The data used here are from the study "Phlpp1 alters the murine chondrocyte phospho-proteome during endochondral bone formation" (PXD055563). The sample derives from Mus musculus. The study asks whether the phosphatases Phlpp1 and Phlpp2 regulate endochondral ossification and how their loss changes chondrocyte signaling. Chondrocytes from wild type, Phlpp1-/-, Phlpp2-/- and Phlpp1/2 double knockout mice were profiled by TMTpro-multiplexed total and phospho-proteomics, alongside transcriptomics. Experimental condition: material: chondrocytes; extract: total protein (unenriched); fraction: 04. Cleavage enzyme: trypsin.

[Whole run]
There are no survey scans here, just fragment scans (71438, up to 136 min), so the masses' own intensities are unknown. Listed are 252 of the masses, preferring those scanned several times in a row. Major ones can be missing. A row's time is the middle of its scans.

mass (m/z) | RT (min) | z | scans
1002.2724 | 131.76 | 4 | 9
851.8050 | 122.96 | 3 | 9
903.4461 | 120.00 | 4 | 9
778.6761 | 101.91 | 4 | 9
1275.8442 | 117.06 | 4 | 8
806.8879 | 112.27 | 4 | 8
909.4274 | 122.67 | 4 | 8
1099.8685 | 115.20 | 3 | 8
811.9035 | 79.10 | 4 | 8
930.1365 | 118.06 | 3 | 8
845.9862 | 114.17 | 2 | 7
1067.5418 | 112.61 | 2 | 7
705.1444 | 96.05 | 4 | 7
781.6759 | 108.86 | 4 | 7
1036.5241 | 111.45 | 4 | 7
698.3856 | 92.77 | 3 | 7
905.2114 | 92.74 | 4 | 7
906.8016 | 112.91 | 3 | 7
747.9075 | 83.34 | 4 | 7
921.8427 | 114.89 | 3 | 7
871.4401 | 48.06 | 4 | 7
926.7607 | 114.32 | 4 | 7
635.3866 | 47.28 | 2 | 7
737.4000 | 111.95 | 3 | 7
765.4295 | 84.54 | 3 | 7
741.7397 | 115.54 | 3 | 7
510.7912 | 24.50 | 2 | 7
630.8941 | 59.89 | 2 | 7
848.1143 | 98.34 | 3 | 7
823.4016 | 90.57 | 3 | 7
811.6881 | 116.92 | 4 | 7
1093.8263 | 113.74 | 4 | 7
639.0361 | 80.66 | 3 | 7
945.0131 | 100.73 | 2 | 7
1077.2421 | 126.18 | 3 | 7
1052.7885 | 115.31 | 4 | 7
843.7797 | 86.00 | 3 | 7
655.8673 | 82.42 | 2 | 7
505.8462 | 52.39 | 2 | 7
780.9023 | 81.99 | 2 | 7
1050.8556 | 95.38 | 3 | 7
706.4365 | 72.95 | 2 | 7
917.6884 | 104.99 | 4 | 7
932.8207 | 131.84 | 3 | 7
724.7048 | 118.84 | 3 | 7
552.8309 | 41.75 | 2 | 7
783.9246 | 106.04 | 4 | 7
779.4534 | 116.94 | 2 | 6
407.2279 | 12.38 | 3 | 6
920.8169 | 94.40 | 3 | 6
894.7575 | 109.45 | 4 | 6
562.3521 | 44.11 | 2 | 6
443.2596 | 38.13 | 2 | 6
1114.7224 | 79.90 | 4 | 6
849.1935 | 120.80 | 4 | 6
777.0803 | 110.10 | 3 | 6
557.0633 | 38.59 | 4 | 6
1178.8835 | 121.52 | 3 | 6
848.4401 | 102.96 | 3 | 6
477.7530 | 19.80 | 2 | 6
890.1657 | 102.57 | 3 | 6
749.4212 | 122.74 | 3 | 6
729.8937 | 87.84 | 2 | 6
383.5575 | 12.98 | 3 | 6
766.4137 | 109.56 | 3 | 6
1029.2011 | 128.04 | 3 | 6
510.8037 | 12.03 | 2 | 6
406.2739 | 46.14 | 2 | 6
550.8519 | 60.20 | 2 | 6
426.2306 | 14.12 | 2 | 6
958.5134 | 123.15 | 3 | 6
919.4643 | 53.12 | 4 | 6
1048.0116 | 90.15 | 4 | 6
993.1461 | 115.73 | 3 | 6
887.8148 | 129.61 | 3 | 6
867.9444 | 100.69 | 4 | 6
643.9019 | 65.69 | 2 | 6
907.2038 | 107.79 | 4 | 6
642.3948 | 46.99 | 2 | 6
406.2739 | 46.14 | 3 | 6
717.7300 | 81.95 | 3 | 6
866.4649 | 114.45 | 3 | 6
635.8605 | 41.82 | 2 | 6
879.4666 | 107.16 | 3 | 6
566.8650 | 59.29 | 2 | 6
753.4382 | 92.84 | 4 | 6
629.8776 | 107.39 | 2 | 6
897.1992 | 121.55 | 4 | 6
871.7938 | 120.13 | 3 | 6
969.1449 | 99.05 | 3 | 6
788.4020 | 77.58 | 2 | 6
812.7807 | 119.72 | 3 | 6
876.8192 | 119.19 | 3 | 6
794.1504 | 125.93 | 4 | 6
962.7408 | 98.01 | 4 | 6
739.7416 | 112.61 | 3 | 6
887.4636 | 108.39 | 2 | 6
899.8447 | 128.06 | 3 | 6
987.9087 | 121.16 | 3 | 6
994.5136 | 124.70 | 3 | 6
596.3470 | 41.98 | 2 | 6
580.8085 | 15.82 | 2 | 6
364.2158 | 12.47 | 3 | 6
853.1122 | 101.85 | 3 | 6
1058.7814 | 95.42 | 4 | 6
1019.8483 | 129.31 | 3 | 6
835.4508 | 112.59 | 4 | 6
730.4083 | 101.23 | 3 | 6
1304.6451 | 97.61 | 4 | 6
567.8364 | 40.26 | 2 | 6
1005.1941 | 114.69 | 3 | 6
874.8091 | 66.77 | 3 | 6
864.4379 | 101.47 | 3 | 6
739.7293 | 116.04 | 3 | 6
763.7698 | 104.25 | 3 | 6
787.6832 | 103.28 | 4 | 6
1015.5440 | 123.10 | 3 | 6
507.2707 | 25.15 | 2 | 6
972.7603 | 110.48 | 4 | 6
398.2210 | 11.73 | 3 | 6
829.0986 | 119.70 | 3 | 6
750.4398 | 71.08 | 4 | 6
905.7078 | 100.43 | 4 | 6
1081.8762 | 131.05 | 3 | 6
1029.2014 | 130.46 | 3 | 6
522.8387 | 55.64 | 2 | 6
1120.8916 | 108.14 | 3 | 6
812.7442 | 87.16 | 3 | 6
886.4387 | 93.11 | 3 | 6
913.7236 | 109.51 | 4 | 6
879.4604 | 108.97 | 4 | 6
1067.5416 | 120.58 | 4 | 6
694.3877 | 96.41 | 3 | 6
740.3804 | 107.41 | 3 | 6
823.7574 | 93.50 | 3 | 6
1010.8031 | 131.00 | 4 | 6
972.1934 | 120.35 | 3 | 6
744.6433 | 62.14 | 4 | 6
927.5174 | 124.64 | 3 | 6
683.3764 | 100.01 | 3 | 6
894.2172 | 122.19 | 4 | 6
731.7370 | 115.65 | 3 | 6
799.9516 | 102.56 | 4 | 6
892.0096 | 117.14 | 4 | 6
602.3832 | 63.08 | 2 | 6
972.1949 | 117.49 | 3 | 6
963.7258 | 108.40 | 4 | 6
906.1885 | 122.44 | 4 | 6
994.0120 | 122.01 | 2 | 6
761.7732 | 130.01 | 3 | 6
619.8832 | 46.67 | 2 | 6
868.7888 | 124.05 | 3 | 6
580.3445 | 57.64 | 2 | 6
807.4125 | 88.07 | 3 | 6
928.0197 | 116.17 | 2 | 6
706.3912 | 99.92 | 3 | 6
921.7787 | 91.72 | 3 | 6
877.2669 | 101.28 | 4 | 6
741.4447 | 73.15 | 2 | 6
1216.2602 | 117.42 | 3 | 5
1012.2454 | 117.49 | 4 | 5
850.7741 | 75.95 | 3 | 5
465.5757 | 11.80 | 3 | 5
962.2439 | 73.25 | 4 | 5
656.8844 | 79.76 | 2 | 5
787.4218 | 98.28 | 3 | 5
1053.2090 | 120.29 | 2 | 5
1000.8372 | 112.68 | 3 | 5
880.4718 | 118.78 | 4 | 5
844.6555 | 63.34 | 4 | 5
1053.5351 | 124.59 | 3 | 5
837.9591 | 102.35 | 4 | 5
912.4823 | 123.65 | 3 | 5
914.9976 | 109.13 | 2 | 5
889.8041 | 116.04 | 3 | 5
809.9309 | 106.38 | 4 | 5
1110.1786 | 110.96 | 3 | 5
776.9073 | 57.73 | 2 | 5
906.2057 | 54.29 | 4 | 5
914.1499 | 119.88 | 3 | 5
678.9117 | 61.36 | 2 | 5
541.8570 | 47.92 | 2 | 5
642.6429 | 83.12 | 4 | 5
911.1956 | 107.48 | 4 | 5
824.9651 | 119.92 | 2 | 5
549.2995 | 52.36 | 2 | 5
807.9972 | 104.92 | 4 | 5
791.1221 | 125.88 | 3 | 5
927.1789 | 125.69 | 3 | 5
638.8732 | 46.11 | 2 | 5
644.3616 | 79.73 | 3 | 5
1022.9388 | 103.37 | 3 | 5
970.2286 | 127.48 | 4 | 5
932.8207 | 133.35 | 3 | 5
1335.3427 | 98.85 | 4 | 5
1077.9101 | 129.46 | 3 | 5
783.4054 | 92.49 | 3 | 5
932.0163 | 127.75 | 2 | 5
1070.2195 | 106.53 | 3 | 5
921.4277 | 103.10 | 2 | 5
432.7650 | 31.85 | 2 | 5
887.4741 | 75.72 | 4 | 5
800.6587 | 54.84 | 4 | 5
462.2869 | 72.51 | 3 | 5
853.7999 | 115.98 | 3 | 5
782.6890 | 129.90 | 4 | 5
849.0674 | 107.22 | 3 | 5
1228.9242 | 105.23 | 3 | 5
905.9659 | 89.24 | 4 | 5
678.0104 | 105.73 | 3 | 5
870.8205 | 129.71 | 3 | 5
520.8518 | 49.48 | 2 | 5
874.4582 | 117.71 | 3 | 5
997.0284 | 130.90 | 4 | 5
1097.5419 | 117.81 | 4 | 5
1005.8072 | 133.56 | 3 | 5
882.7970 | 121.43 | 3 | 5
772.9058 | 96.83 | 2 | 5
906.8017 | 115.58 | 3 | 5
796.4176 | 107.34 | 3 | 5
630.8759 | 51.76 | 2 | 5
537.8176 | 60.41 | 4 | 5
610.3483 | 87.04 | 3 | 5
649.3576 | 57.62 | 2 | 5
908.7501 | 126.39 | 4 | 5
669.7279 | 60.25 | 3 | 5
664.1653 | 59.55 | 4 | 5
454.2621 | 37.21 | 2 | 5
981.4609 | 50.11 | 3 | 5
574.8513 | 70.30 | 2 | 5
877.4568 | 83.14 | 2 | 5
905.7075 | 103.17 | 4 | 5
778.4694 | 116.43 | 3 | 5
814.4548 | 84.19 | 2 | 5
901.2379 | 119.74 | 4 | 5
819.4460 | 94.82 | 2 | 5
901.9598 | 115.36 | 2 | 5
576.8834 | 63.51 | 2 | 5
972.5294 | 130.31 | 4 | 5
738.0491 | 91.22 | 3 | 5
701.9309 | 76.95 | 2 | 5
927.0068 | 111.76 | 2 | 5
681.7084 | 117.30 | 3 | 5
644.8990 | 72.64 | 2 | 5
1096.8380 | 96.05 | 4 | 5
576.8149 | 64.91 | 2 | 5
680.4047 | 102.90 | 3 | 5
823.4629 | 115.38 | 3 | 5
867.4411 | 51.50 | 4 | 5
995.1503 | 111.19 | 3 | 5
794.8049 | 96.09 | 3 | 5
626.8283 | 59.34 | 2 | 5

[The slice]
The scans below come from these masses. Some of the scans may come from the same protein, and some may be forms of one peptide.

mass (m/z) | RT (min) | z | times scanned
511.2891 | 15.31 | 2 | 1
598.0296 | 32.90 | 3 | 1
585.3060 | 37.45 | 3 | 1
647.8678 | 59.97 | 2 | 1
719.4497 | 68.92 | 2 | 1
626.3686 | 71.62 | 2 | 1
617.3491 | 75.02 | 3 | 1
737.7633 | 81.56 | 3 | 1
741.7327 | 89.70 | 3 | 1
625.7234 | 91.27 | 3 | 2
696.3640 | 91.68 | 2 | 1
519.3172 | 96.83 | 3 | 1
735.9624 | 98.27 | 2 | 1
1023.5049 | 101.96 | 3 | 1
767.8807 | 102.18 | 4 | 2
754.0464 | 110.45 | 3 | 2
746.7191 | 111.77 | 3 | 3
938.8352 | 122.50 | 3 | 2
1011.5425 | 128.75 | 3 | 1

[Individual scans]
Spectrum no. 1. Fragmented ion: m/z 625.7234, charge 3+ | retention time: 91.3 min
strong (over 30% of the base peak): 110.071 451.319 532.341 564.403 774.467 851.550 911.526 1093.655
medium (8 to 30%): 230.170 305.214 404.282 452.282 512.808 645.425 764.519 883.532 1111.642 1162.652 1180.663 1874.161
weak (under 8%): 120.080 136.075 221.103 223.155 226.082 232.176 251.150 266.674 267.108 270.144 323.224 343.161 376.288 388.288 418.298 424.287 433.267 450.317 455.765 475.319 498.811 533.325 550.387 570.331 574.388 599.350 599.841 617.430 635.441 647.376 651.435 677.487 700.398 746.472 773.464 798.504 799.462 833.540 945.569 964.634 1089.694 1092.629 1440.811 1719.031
Peak identities:
m/z 451.319: y1
m/z 564.403: y2
m/z 677.487: y3
m/z 764.519: y4
m/z 851.550: y5
m/z 964.634: y6
m/z 404.282: b1
m/z 532.341: b2
m/z 645.425: b3
m/z 774.467: b4
m/z 911.526: b5
m/z 512.808: b6^2
m/z 1111.642: b7
m/z 599.841: b8^2
m/z 833.540: y5-H2O
m/z 1180.663: b8-H2O
m/z 647.376: b9-H2O^2
m/z 376.288: a1
m/z 617.430: a3
m/z 746.472: a4
m/z 883.532: a5
m/z 223.155: HI-CO internal
m/z 251.150: HI internal
m/z 267.108: EH internal
m/z 110.071: imm(H)
m/z 305.214: intact tag
Assignment: (+304.21)-VQIEHISSLIK(+304.21)
Chance of being right: 0.99
Could also be: none found
Protein: 26S proteasome non-ATPase regulatory subunit 11 (Psmd11, Q8BG32)

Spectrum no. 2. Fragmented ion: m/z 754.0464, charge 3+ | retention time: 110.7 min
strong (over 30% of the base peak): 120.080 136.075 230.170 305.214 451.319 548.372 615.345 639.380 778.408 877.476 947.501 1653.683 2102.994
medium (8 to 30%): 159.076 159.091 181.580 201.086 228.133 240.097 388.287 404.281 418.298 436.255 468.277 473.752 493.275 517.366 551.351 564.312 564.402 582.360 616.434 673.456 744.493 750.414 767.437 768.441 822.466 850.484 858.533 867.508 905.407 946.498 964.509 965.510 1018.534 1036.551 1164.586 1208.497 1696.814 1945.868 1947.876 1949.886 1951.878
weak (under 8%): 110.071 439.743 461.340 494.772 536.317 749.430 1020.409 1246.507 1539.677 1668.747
Peak identities: none
Assignment: not identified

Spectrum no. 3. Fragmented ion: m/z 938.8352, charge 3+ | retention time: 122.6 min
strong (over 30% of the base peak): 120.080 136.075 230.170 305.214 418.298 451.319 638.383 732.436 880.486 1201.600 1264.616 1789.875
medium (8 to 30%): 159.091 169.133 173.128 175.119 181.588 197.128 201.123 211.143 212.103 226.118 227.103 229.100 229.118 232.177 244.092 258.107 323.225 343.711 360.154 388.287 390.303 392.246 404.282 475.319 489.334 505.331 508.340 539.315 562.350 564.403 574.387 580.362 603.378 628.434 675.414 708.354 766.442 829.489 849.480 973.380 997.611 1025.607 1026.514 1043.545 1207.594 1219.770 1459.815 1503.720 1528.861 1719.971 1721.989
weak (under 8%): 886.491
Peak identities:
m/z 849.480: y7
m/z 1207.594: y11
m/z 1264.616: y12
m/z 1789.875: y17
m/z 418.298: b1
m/z 489.334: b2
m/z 675.414: b3
m/z 732.436: b4
m/z 829.489: b5
m/z 1025.607: b7
m/z 390.303: a1
m/z 997.611: a7
m/z 244.092: GGE internal
m/z 136.075: imm(Y)
m/z 159.091: imm(W)
m/z 305.214: intact tag
Assignment: (+304.21)-LAWGPPVPPMSLGGEGDRPSLTLY
Chance of being right: 0.90
Could also be: none found
Protein: Gem-associated protein 5 (Gemin5, Q8BX17)

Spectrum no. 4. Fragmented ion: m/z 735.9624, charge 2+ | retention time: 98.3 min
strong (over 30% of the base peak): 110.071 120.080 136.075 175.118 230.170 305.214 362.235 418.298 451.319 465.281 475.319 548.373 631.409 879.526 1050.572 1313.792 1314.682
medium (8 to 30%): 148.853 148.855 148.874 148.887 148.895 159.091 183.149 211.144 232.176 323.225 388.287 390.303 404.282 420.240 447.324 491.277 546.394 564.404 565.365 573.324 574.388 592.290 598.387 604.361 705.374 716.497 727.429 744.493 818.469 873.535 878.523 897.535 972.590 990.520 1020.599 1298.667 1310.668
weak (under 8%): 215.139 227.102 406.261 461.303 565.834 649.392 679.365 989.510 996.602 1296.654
Peak identities:
m/z 451.319: y1
m/z 598.387: y2
m/z 727.429: y3
m/z 897.535: y5
m/z 996.602: y6
m/z 362.235: b1
m/z 475.319: b2
m/z 574.388: b3
m/z 631.409: b4
m/z 744.493: b5
m/z 873.535: b6
m/z 1020.599: b7
m/z 879.526: y5-H2O
m/z 447.324: a2
m/z 546.394: a3
m/z 716.497: a5
m/z 120.080: imm(F)
m/z 305.214: intact tag
Assignment: (+304.21)-GLVGIEFK(+304.21)
Chance of being right: 0.99
Could also be: none found
Protein: Desmoplakin (Dsp, E9Q557)

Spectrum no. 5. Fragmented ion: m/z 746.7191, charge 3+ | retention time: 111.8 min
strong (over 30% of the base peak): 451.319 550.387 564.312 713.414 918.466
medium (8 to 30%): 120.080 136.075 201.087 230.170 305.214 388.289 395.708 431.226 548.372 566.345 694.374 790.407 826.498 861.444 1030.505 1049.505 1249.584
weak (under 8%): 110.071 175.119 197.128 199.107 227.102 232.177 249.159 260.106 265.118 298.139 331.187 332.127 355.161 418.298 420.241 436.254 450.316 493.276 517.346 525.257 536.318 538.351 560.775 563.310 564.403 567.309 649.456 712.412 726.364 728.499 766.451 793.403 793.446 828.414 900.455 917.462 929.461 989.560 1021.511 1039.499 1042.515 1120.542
Peak identities:
m/z 451.319: y1
m/z 566.345: y2
m/z 713.414: y3
m/z 826.498: y4
m/z 989.560: y5
m/z 436.254: b1
m/z 493.276: b2
m/z 564.312: b3
m/z 790.407: b5
m/z 861.444: b6
m/z 918.466: b7
m/z 1049.505: b8
m/z 1120.542: b9
m/z 1249.584: b10
m/z 900.455: b7-H2O
m/z 536.318: a3
m/z 1021.511: a8
m/z 199.107: PE-CO internal
m/z 201.087: EA internal
m/z 227.102: PE internal
m/z 260.106: AGM internal
m/z 298.139: APE internal
m/z 332.127: MAE internal
m/z 355.161: GAPE internal
m/z 120.080: imm(F)
m/z 136.075: imm(Y)
m/z 305.214: intact tag
Assignment: (+304.21)-MGAPEAGMAEYLFDK(+304.21)
Chance of being right: 0.99
Could also be: none found
Protein: Ferritin heavy chain (Fth1, P09528)

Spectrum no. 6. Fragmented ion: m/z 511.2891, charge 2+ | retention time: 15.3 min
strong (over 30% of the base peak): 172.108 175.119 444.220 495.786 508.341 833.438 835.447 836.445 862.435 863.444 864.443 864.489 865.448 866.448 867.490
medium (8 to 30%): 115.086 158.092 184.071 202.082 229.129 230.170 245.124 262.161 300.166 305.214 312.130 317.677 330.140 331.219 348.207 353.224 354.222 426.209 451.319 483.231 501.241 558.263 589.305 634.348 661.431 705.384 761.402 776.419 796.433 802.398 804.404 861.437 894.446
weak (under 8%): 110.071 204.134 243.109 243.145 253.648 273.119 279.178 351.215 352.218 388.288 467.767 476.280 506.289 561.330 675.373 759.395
Peak identities:
m/z 175.119: y1
m/z 506.289: b2
m/z 634.348: b3
m/z 705.384: b4
m/z 776.419: b5
m/z 158.092: y1-NH3
m/z 229.129: y2-NH3
m/z 300.166: y3-NH3
m/z 759.395: b5-NH3
m/z 305.214: intact tag
Assignment: (+304.21)-SNQAAAR
Chance of being right: 0.90
Could also be: none found
Protein: Nuclear transcription factor, X-box binding-like 1 (Nfxl1, E9Q8I7)

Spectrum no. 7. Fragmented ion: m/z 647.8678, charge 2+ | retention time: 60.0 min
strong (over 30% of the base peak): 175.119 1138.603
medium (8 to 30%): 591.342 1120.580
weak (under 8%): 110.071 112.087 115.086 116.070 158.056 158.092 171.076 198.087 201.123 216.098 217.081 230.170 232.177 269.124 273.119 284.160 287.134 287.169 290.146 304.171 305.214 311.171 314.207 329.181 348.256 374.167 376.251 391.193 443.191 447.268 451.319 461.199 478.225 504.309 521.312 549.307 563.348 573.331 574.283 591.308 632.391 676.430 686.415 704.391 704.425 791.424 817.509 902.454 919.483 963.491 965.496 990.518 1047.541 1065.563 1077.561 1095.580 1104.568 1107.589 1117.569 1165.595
Peak identities:
m/z 175.119: y1
m/z 290.146: y2
m/z 391.193: y3
m/z 478.225: y4
m/z 591.308: y5
m/z 704.391: y6
m/z 791.424: y7
m/z 919.483: y8
m/z 376.251: b1
m/z 504.309: b2
m/z 591.342: b3
m/z 704.425: b4
m/z 817.509: b5
m/z 158.092: y1-NH3
m/z 273.119: y2-NH3
m/z 374.167: y3-NH3
m/z 461.199: y4-NH3
m/z 574.283: y5-NH3
m/z 902.454: y8-NH3
m/z 573.331: b3-H2O
m/z 686.415: b4-H2O
m/z 348.256: a1
m/z 563.348: a3
m/z 676.430: a4
m/z 311.171: QSL-H2O internal
m/z 314.207: SLL internal
m/z 329.181: QSL internal
m/z 112.087: imm(R-NH3)
m/z 305.214: intact tag
Assignment: (+304.21)-AQSLLSTDR
Chance of being right: 0.99
Could also be: none found
Protein: 26S proteasome non-ATPase regulatory subunit 11 (Psmd11, Q8BG32)

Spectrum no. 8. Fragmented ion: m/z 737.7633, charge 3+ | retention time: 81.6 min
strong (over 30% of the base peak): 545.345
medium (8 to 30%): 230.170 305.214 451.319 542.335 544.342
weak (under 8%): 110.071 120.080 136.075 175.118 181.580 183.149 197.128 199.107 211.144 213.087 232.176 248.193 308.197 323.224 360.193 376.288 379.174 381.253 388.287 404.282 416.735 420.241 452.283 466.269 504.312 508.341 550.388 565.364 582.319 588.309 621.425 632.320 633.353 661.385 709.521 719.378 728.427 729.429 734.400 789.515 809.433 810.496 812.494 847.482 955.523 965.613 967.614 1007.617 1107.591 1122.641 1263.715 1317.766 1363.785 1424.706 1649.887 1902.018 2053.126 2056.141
Peak identities:
m/z 451.319: y1
m/z 550.388: y2
m/z 621.425: y3
m/z 789.515: y5
m/z 582.319: b2
m/z 719.378: b3
m/z 360.193: b3^2
m/z 416.735: b4^2
m/z 466.269: b5^2
m/z 1263.715: y9-NH3
m/z 110.071: imm(H)
m/z 136.075: imm(Y)
m/z 305.214: intact tag
Assignment: (+304.21)-YNHLVYSQIPAAVK(+304.21)
Chance of being right: 0.99
Could also be: none found
Protein: E3 ubiquitin-protein ligase UBR5 (Ubr5, Q80TP3)

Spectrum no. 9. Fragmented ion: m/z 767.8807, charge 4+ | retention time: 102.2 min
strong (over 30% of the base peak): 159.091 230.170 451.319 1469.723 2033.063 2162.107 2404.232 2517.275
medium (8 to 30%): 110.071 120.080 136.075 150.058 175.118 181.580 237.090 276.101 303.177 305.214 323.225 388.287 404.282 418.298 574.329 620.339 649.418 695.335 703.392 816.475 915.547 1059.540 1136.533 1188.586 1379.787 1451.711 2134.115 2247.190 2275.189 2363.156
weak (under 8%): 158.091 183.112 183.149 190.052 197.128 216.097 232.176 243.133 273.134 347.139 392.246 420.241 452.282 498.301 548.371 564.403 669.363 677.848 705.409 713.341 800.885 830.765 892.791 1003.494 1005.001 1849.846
Peak identities:
m/z 150.058: y1
m/z 237.090: y2
m/z 498.301: b3^2
m/z 620.339: b5^2
m/z 677.848: b6^2
m/z 1469.723: b7
m/z 800.885: b8^2
m/z 2033.063: b9
m/z 2162.107: b10
m/z 2275.189: b11
m/z 2404.232: b12
m/z 276.101: y3-H2O
m/z 347.139: y4-H2O
m/z 1451.711: b7-H2O
m/z 2134.115: a10
m/z 2247.190: a11
m/z 216.097: AGS internal
m/z 243.133: EL internal
m/z 159.091: imm(W)
m/z 305.214: intact tag
Assignment: (+304.21)-K(+304.21)EEEDDDMK(+304.21)ELENWAGSM
Chance of being right: 0.99
Could also be: none found
Protein: Charged multivesicular body protein 4b (Chmp4b, Q9D8B3)

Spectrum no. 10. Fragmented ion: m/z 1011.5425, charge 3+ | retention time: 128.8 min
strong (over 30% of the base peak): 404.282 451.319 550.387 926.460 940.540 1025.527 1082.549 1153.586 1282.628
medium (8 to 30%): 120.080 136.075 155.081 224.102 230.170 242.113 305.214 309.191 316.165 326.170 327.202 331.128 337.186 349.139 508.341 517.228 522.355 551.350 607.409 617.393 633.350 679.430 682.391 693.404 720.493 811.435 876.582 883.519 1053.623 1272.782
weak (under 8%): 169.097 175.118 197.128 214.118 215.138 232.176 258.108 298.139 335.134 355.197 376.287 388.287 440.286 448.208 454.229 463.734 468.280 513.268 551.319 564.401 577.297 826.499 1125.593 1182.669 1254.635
Peak identities:
m/z 451.319: y1
m/z 550.387: y2
m/z 679.430: y3
m/z 826.499: y4
m/z 883.519: y5
m/z 940.540: y6
m/z 1053.623: y7
m/z 1182.669: y8
m/z 404.282: b1
m/z 551.350: b2
m/z 682.391: b3
m/z 811.435: b4
m/z 926.460: b5
m/z 1025.527: b6
m/z 1082.549: b7
m/z 1153.586: b8
m/z 1282.628: b9
m/z 633.350: y9-H2O^2
m/z 376.287: a1
m/z 1125.593: a8
m/z 1254.635: a9
m/z 155.081: PG internal
m/z 197.128: LT-H2O internal
m/z 215.138: LT internal
m/z 224.102: PGS-H2O internal
m/z 242.113: PGS internal
m/z 258.108: GAE internal
m/z 298.139: AEP internal
m/z 355.197: PGSI internal
m/z 468.280: PGSIL internal
m/z 120.080: imm(F)
m/z 305.214: intact tag
Assignment: (+304.21)-VFMEDVGAEPGSILTELGGFEVK(+304.21)
Chance of being right: 0.99
Could also be: none found
Protein: E3 ubiquitin-protein ligase UBR5 (Ubr5, Q80TP3)

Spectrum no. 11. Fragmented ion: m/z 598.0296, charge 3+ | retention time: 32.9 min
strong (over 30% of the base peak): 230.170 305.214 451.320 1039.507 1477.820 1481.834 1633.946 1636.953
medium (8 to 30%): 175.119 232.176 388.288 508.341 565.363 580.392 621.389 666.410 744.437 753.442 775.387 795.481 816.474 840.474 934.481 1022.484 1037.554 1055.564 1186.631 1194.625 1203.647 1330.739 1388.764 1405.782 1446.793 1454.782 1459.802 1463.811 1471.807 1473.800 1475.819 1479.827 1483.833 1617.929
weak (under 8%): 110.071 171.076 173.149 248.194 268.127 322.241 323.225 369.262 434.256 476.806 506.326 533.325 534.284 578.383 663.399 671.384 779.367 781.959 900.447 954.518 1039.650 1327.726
Peak identities:
m/z 451.320: y1
m/z 565.363: y2
m/z 666.410: y3
m/z 753.442: y4
m/z 840.474: y5
m/z 954.518: y6
m/z 1055.564: y7
m/z 369.262: b1^2
m/z 476.806: b3^2
m/z 671.384: b7^2
m/z 1037.554: y7-H2O
m/z 305.214: intact tag
Assignment: (+304.21)-K(+304.21)TNSSTNK(+304.21)
Chance of being right: 0.90
Could also be: none found
Protein: von Willebrand factor A domain-containing protein 5A (Vwa5a, Q99KC8)

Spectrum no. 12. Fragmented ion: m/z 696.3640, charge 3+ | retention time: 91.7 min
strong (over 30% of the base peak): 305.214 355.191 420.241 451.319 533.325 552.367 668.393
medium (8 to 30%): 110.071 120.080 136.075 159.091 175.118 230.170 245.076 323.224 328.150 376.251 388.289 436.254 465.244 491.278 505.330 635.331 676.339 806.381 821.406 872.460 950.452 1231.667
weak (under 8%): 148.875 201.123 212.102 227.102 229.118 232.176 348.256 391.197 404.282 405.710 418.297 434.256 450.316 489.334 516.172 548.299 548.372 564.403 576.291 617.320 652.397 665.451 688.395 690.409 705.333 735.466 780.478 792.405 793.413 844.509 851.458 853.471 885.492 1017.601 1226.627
Peak identities:
m/z 451.319: y1
m/z 552.367: y2
m/z 665.451: y3
m/z 780.478: y4
m/z 376.251: b1
m/z 491.278: b2
m/z 548.299: b3
m/z 635.331: b4
m/z 821.406: b5
m/z 950.452: b6
m/z 617.320: b4-H2O
m/z 348.256: a1
m/z 793.413: a5
m/z 159.091: imm(W)
m/z 305.214: intact tag
Assignment: (+304.21)-AN(+0.98)GSWELDEDLTK(+304.21)
Chance of being right: 0.99
Could also be: none found
Protein: von Willebrand factor A domain-containing protein 5A (Vwa5a, Q99KC8)

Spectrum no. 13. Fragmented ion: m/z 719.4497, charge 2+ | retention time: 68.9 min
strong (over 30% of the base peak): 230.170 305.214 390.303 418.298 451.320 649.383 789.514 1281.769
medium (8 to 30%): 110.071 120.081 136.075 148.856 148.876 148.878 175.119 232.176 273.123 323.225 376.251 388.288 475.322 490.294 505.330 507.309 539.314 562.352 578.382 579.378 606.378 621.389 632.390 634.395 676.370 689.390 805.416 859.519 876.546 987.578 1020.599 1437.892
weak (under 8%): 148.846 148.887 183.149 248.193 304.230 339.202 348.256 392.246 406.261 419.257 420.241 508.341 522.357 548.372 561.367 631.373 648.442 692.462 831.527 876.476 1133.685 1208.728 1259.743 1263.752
Peak identities:
m/z 451.320: y1
m/z 579.378: y2
m/z 692.462: y3
m/z 789.514: y4
m/z 876.546: y5
m/z 1020.599: y7
m/z 418.298: b1
m/z 505.330: b2
m/z 562.352: b3
m/z 649.383: b4
m/z 859.519: b6
m/z 987.578: b7
m/z 561.367: y2-H2O
m/z 631.373: b4-H2O
m/z 390.303: a1
m/z 621.389: a4
m/z 831.527: a6
m/z 1437.892: precursor
m/z 339.202: PLQ internal
m/z 305.214: intact tag
Assignment: (+304.21)-ISGSPLQK(+304.21)
Chance of being right: 0.99
Could also be: none found
Protein: U3 small nucleolar ribonucleoprotein protein MPP10 (Mphosph10, Q810V0)

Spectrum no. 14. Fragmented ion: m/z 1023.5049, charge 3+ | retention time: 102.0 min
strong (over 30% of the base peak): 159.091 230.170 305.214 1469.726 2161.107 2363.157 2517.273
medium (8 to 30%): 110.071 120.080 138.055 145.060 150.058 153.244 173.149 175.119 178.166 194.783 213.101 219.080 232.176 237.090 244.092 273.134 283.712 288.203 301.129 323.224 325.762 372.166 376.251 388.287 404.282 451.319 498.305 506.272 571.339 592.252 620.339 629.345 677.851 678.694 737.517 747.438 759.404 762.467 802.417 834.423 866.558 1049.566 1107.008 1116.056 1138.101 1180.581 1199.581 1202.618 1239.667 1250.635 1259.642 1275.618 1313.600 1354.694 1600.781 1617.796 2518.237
Same neutral mass as scan 9, at another charge and at about the same time. Recurring here: that scan's b3^2, b5^2, b6^2, b7, y1 and y2.
Peak identities:
m/z 150.058: y1
m/z 237.090: y2
m/z 737.517: b1
m/z 866.558: b2
m/z 498.305: b3^2
m/z 1239.667: b5
m/z 620.339: b5^2
m/z 1354.694: b6
m/z 677.851: b6^2
m/z 1469.726: b7
m/z 1138.101: b11^2
m/z 1202.618: b12^2
m/z 1259.642: b13^2
m/z 219.080: y2-H2O
m/z 1250.635: b13-H2O^2
m/z 372.166: NWA internal
m/z 159.091: imm(W)
m/z 305.214: intact tag
Assignment: (+304.21)-K(+304.21)EEEDDDMK(+304.21)ELENWAGSM
Chance of being right: 0.99
Could also be: none found
Protein: Charged multivesicular body protein 4b (Chmp4b, Q9D8B3)

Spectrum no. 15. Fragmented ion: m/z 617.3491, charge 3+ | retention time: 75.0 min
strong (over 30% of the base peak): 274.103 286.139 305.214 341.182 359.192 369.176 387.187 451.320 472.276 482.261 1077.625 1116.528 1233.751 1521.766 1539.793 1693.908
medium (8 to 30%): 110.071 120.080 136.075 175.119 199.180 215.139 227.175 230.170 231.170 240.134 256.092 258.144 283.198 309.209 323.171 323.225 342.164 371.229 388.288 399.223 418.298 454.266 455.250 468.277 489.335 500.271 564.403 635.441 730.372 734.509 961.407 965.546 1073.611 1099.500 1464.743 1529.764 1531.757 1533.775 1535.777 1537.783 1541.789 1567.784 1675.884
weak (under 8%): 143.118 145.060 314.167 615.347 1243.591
Peak identities:
m/z 451.320: y1
m/z 564.403: y2
m/z 635.441: y3
m/z 734.509: y4
m/z 468.277: b1
m/z 615.347: b2
m/z 730.372: b3
m/z 1116.528: b6
m/z 1099.500: b6-NH3
m/z 120.080: imm(F)
m/z 136.075: imm(Y)
m/z 305.214: intact tag
Assignment: (+304.21)-YFDRDDVALK(+304.21)
Chance of being right: 0.90
Could also be: none found
Protein: Ferritin heavy chain (Fth1, P09528)

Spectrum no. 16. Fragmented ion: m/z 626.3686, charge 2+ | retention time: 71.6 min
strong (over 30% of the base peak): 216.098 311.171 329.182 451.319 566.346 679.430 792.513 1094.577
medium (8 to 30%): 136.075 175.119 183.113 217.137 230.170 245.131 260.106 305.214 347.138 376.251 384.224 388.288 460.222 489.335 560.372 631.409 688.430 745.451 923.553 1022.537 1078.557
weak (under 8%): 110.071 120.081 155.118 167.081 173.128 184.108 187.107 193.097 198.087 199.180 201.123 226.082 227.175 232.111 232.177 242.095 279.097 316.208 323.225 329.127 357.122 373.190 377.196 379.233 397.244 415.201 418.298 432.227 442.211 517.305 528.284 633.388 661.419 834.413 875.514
Peak identities:
m/z 451.319: y1
m/z 566.346: y2
m/z 679.430: y3
m/z 792.513: y4
m/z 923.553: y5
m/z 201.123: b2
m/z 329.182: b3
m/z 460.222: b4
m/z 661.419: y3-H2O
m/z 517.305: y6-H2O^2
m/z 183.113: b2-H2O
m/z 311.171: b3-H2O
m/z 442.211: b4-H2O
m/z 173.128: a2
m/z 432.227: a4
m/z 198.087: SQ-H2O internal
m/z 199.180: IL-CO internal
m/z 216.098: SQ internal
m/z 217.137: MI-CO internal
m/z 227.175: IL internal
m/z 232.111: QM-CO internal
m/z 245.131: MI internal
m/z 260.106: QM internal
m/z 329.127: SQM-H2O internal
m/z 347.138: SQM internal
m/z 373.190: QMI internal
m/z 305.214: intact tag
Assignment: LSQMILDK(+304.21)
Chance of being right: 0.99
Could also be: none found
Protein: 26S proteasome non-ATPase regulatory subunit 11 (Psmd11, Q8BG32)

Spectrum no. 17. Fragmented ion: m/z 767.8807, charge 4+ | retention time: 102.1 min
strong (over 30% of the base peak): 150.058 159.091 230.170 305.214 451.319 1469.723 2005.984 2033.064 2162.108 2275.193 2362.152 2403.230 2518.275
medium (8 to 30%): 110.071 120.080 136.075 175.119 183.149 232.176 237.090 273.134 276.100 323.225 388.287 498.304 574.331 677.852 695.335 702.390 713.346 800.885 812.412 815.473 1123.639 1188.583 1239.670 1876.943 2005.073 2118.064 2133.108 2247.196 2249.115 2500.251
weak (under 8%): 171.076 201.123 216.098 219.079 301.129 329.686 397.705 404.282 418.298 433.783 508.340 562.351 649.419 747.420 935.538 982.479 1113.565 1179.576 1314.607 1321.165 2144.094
The same precursor as scan 9 and at about the same time. Recurring here: scan 9's b6^2, b7, b8^2, b9, b10, b11, y1 and y2.
Peak identities:
m/z 150.058: y1
m/z 237.090: y2
m/z 433.783: b2^2
m/z 498.304: b3^2
m/z 1239.670: b5
m/z 677.852: b6^2
m/z 1469.723: b7
m/z 800.885: b8^2
m/z 2033.064: b9
m/z 2162.108: b10
m/z 2275.193: b11
m/z 2518.275: b13
m/z 219.079: y2-H2O
m/z 276.100: y3-H2O
m/z 2144.094: b10-H2O
m/z 2500.251: b13-H2O
m/z 2005.073: a9
m/z 2247.196: a11
m/z 216.098: AGS internal
m/z 273.134: NW-CO internal
m/z 301.129: NW internal
m/z 562.351: K(+304.21)E internal
m/z 159.091: imm(W)
m/z 305.214: intact tag
Assignment: (+304.21)-K(+304.21)EEEDDDMK(+304.21)ELENWAGSM
Chance of being right: 0.99
Could also be: none found
Protein: Charged multivesicular body protein 4b (Chmp4b, Q9D8B3)

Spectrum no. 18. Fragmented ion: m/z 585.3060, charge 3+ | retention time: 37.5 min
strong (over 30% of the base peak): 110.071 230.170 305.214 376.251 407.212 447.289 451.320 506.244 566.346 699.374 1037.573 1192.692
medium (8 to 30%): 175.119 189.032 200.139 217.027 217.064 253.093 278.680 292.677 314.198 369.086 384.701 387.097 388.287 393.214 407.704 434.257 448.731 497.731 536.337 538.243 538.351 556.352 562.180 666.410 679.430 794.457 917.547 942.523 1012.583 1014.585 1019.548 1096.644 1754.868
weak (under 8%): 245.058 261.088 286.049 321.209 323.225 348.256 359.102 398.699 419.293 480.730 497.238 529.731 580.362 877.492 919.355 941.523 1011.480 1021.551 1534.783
Peak identities:
m/z 451.320: y1
m/z 566.346: y2
m/z 679.430: y3
m/z 794.457: y4
m/z 376.251: b1
m/z 447.289: b2
m/z 292.677: b3^2
m/z 699.374: b4
m/z 407.212: b5^2
m/z 480.730: b6^2
m/z 538.243: b7^2
m/z 877.492: y5-CH4SO
m/z 398.699: b5-NH3^2
m/z 1011.480: b7-CH4SO
m/z 529.731: b7-NH3^2
m/z 348.256: a1
m/z 419.293: a2
m/z 556.352: a3
m/z 253.093: HD internal
m/z 110.071: imm(H)
m/z 305.214: intact tag
Assignment: (+304.21)-AAHDNM(+15.99)DIDK(+304.21)
Chance of being right: 0.99
Could also be: none found
Protein: Charged multivesicular body protein 4b (Chmp4b, Q9D8B3)

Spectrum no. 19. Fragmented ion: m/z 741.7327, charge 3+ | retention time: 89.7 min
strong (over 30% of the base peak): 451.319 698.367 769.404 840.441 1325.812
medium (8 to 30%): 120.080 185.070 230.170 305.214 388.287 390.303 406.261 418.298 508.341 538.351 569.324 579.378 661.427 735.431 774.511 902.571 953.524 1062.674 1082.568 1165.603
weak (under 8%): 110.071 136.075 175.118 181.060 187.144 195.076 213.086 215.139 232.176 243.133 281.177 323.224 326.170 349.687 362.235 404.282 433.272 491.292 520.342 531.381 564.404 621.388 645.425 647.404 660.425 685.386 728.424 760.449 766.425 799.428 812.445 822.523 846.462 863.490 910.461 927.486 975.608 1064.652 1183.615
Peak identities:
m/z 451.319: y1
m/z 538.351: y2
m/z 685.386: y3
m/z 799.428: y4
m/z 927.486: y5
m/z 406.261: b1
m/z 569.324: b2
m/z 698.367: b3
m/z 769.404: b4
m/z 840.441: b5
m/z 953.524: b6
m/z 1082.568: b7
m/z 1183.615: b8
m/z 520.342: y2-H2O
m/z 621.388: y3-CH4SO
m/z 735.431: y4-CH4SO
m/z 863.490: y5-CH4SO
m/z 910.461: y5-NH3
m/z 1165.603: b8-H2O
m/z 812.445: a5
m/z 187.144: TI-CO internal
m/z 215.139: TI internal
m/z 243.133: LE internal
m/z 136.075: imm(Y)
m/z 305.214: intact tag
Assignment: (+304.21)-TYEAALETIQNM(+15.99)SK(+304.21)
Chance of being right: 0.99
Could also be: none found
Protein: 26S proteasome non-ATPase regulatory subunit 11 (Psmd11, Q8BG32)

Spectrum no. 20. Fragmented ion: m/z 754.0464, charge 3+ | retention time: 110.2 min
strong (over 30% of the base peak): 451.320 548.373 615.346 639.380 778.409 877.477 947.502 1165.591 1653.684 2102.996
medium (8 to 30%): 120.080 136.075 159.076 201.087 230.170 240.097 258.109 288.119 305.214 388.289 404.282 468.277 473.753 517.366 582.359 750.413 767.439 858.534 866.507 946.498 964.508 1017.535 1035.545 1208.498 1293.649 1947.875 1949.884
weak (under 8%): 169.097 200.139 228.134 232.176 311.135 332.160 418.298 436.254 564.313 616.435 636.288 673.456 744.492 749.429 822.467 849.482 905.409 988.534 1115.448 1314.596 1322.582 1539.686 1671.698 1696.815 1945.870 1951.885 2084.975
Peak identities: none
Assignment: unknown

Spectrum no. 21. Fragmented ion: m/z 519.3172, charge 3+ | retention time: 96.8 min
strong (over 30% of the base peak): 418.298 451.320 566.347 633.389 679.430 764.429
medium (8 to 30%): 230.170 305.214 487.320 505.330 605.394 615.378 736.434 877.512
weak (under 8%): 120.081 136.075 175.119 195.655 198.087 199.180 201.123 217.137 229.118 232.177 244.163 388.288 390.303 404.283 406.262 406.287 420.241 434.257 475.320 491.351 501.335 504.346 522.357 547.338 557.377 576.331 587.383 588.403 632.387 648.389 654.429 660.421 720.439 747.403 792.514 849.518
Against scan 16, this peptide measures about 304.21 Da heavier. Shared peaks include that scan's y1, y2, y3 and y4. Moved by the same mass: that scan's b2 to 505.330, b3 to 633.389, b4 to 764.429.
Peak identities:
m/z 451.320: y1
m/z 566.347: y2
m/z 679.430: y3
m/z 792.514: y4
m/z 418.298: b1
m/z 505.330: b2
m/z 633.389: b3
m/z 764.429: b4
m/z 877.512: b5
m/z 487.320: b2-H2O
m/z 615.378: b3-H2O
m/z 747.403: b4-NH3
m/z 390.303: a1
m/z 605.394: a3
m/z 736.434: a4
m/z 849.518: a5
m/z 201.123: LD-CO internal
m/z 229.118: LD internal
m/z 305.214: intact tag
Assignment: (+304.21)-LSQMILDK(+304.21)
Chance of being right: 0.99
Could also be: none found
Protein: 26S proteasome non-ATPase regulatory subunit 11 (Psmd11, Q8BG32)

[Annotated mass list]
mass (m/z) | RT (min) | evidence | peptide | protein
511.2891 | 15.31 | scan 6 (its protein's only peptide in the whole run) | (+304.21)-SNQAAAR | Nfxl1 (rests on one peptide)
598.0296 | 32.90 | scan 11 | (+304.21)-K(+304.21)TNSSTNK(+304.21) | Vwa5a
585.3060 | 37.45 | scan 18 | (+304.21)-AAHDNM(+15.99)DIDK(+304.21) | Chmp4b
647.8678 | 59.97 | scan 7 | (+304.21)-AQSLLSTDR | Psmd11
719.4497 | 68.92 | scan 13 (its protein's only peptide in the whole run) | (+304.21)-ISGSPLQK(+304.21) | Mphosph10 (rests on one peptide)
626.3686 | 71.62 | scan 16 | LSQMILDK(+304.21) | Psmd11
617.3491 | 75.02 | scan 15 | (+304.21)-YFDRDDVALK(+304.21) | Fth1
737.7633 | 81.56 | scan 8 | (+304.21)-YNHLVYSQIPAAVK(+304.21) | Ubr5
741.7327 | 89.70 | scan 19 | (+304.21)-TYEAALETIQNM(+15.99)SK(+304.21) | Psmd11
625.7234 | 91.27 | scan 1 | (+304.21)-VQIEHISSLIK(+304.21) | Psmd11
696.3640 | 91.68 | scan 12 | (+304.21)-AN(+0.98)GSWELDEDLTK(+304.21) | Vwa5a
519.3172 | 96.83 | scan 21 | (+304.21)-LSQMILDK(+304.21) | Psmd11
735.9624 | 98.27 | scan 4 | (+304.21)-GLVGIEFK(+304.21) | Dsp
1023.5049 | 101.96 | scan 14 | (+304.21)-K(+304.21)EEEDDDMK(+304.21)ELENWAGSM | Chmp4b
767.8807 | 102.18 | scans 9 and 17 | (+304.21)-K(+304.21)EEEDDDMK(+304.21)ELENWAGSM | Chmp4b
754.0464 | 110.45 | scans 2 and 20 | unknown | -
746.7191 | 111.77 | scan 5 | (+304.21)-MGAPEAGMAEYLFDK(+304.21) | Fth1
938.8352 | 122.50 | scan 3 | (+304.21)-LAWGPPVPPMSLGGEGDRPSLTLY | Gemin5
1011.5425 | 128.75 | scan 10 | (+304.21)-VFMEDVGAEPGSILTELGGFEVK(+304.21) | Ubr5

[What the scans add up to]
- Scans 1, 7, 16, 19 and 21: 4 peptides of 26S proteasome non-ATPase regulatory subunit 11 (Psmd11, Q8BG32). These scans cover residues 12-20, 345-355, 365-372 and 396-409 of its 422 residues.
- Scans 5 and 15: 2 peptides of Ferritin heavy chain (Fth1, P09528). These scans cover residues 41-50 and 159-173 of its 182 residues.
- Scans 8 and 10: 2 peptides of E3 ubiquitin-protein ligase UBR5 (Ubr5, Q80TP3). These scans cover residues 1799-1812 and 2193-2215 of its 2792 residues.
- Scans 9, 14, 17 and 18: 2 peptides of Charged multivesicular body protein 4b (Chmp4b, Q9D8B3). These scans cover residues 118-127 and 207-224 of its 224 residues.
- Scans 11 and 12: 2 peptides of von Willebrand factor A domain-containing protein 5A (Vwa5a, Q99KC8). These scans cover residues 666-673 and 697-709 of its 793 residues.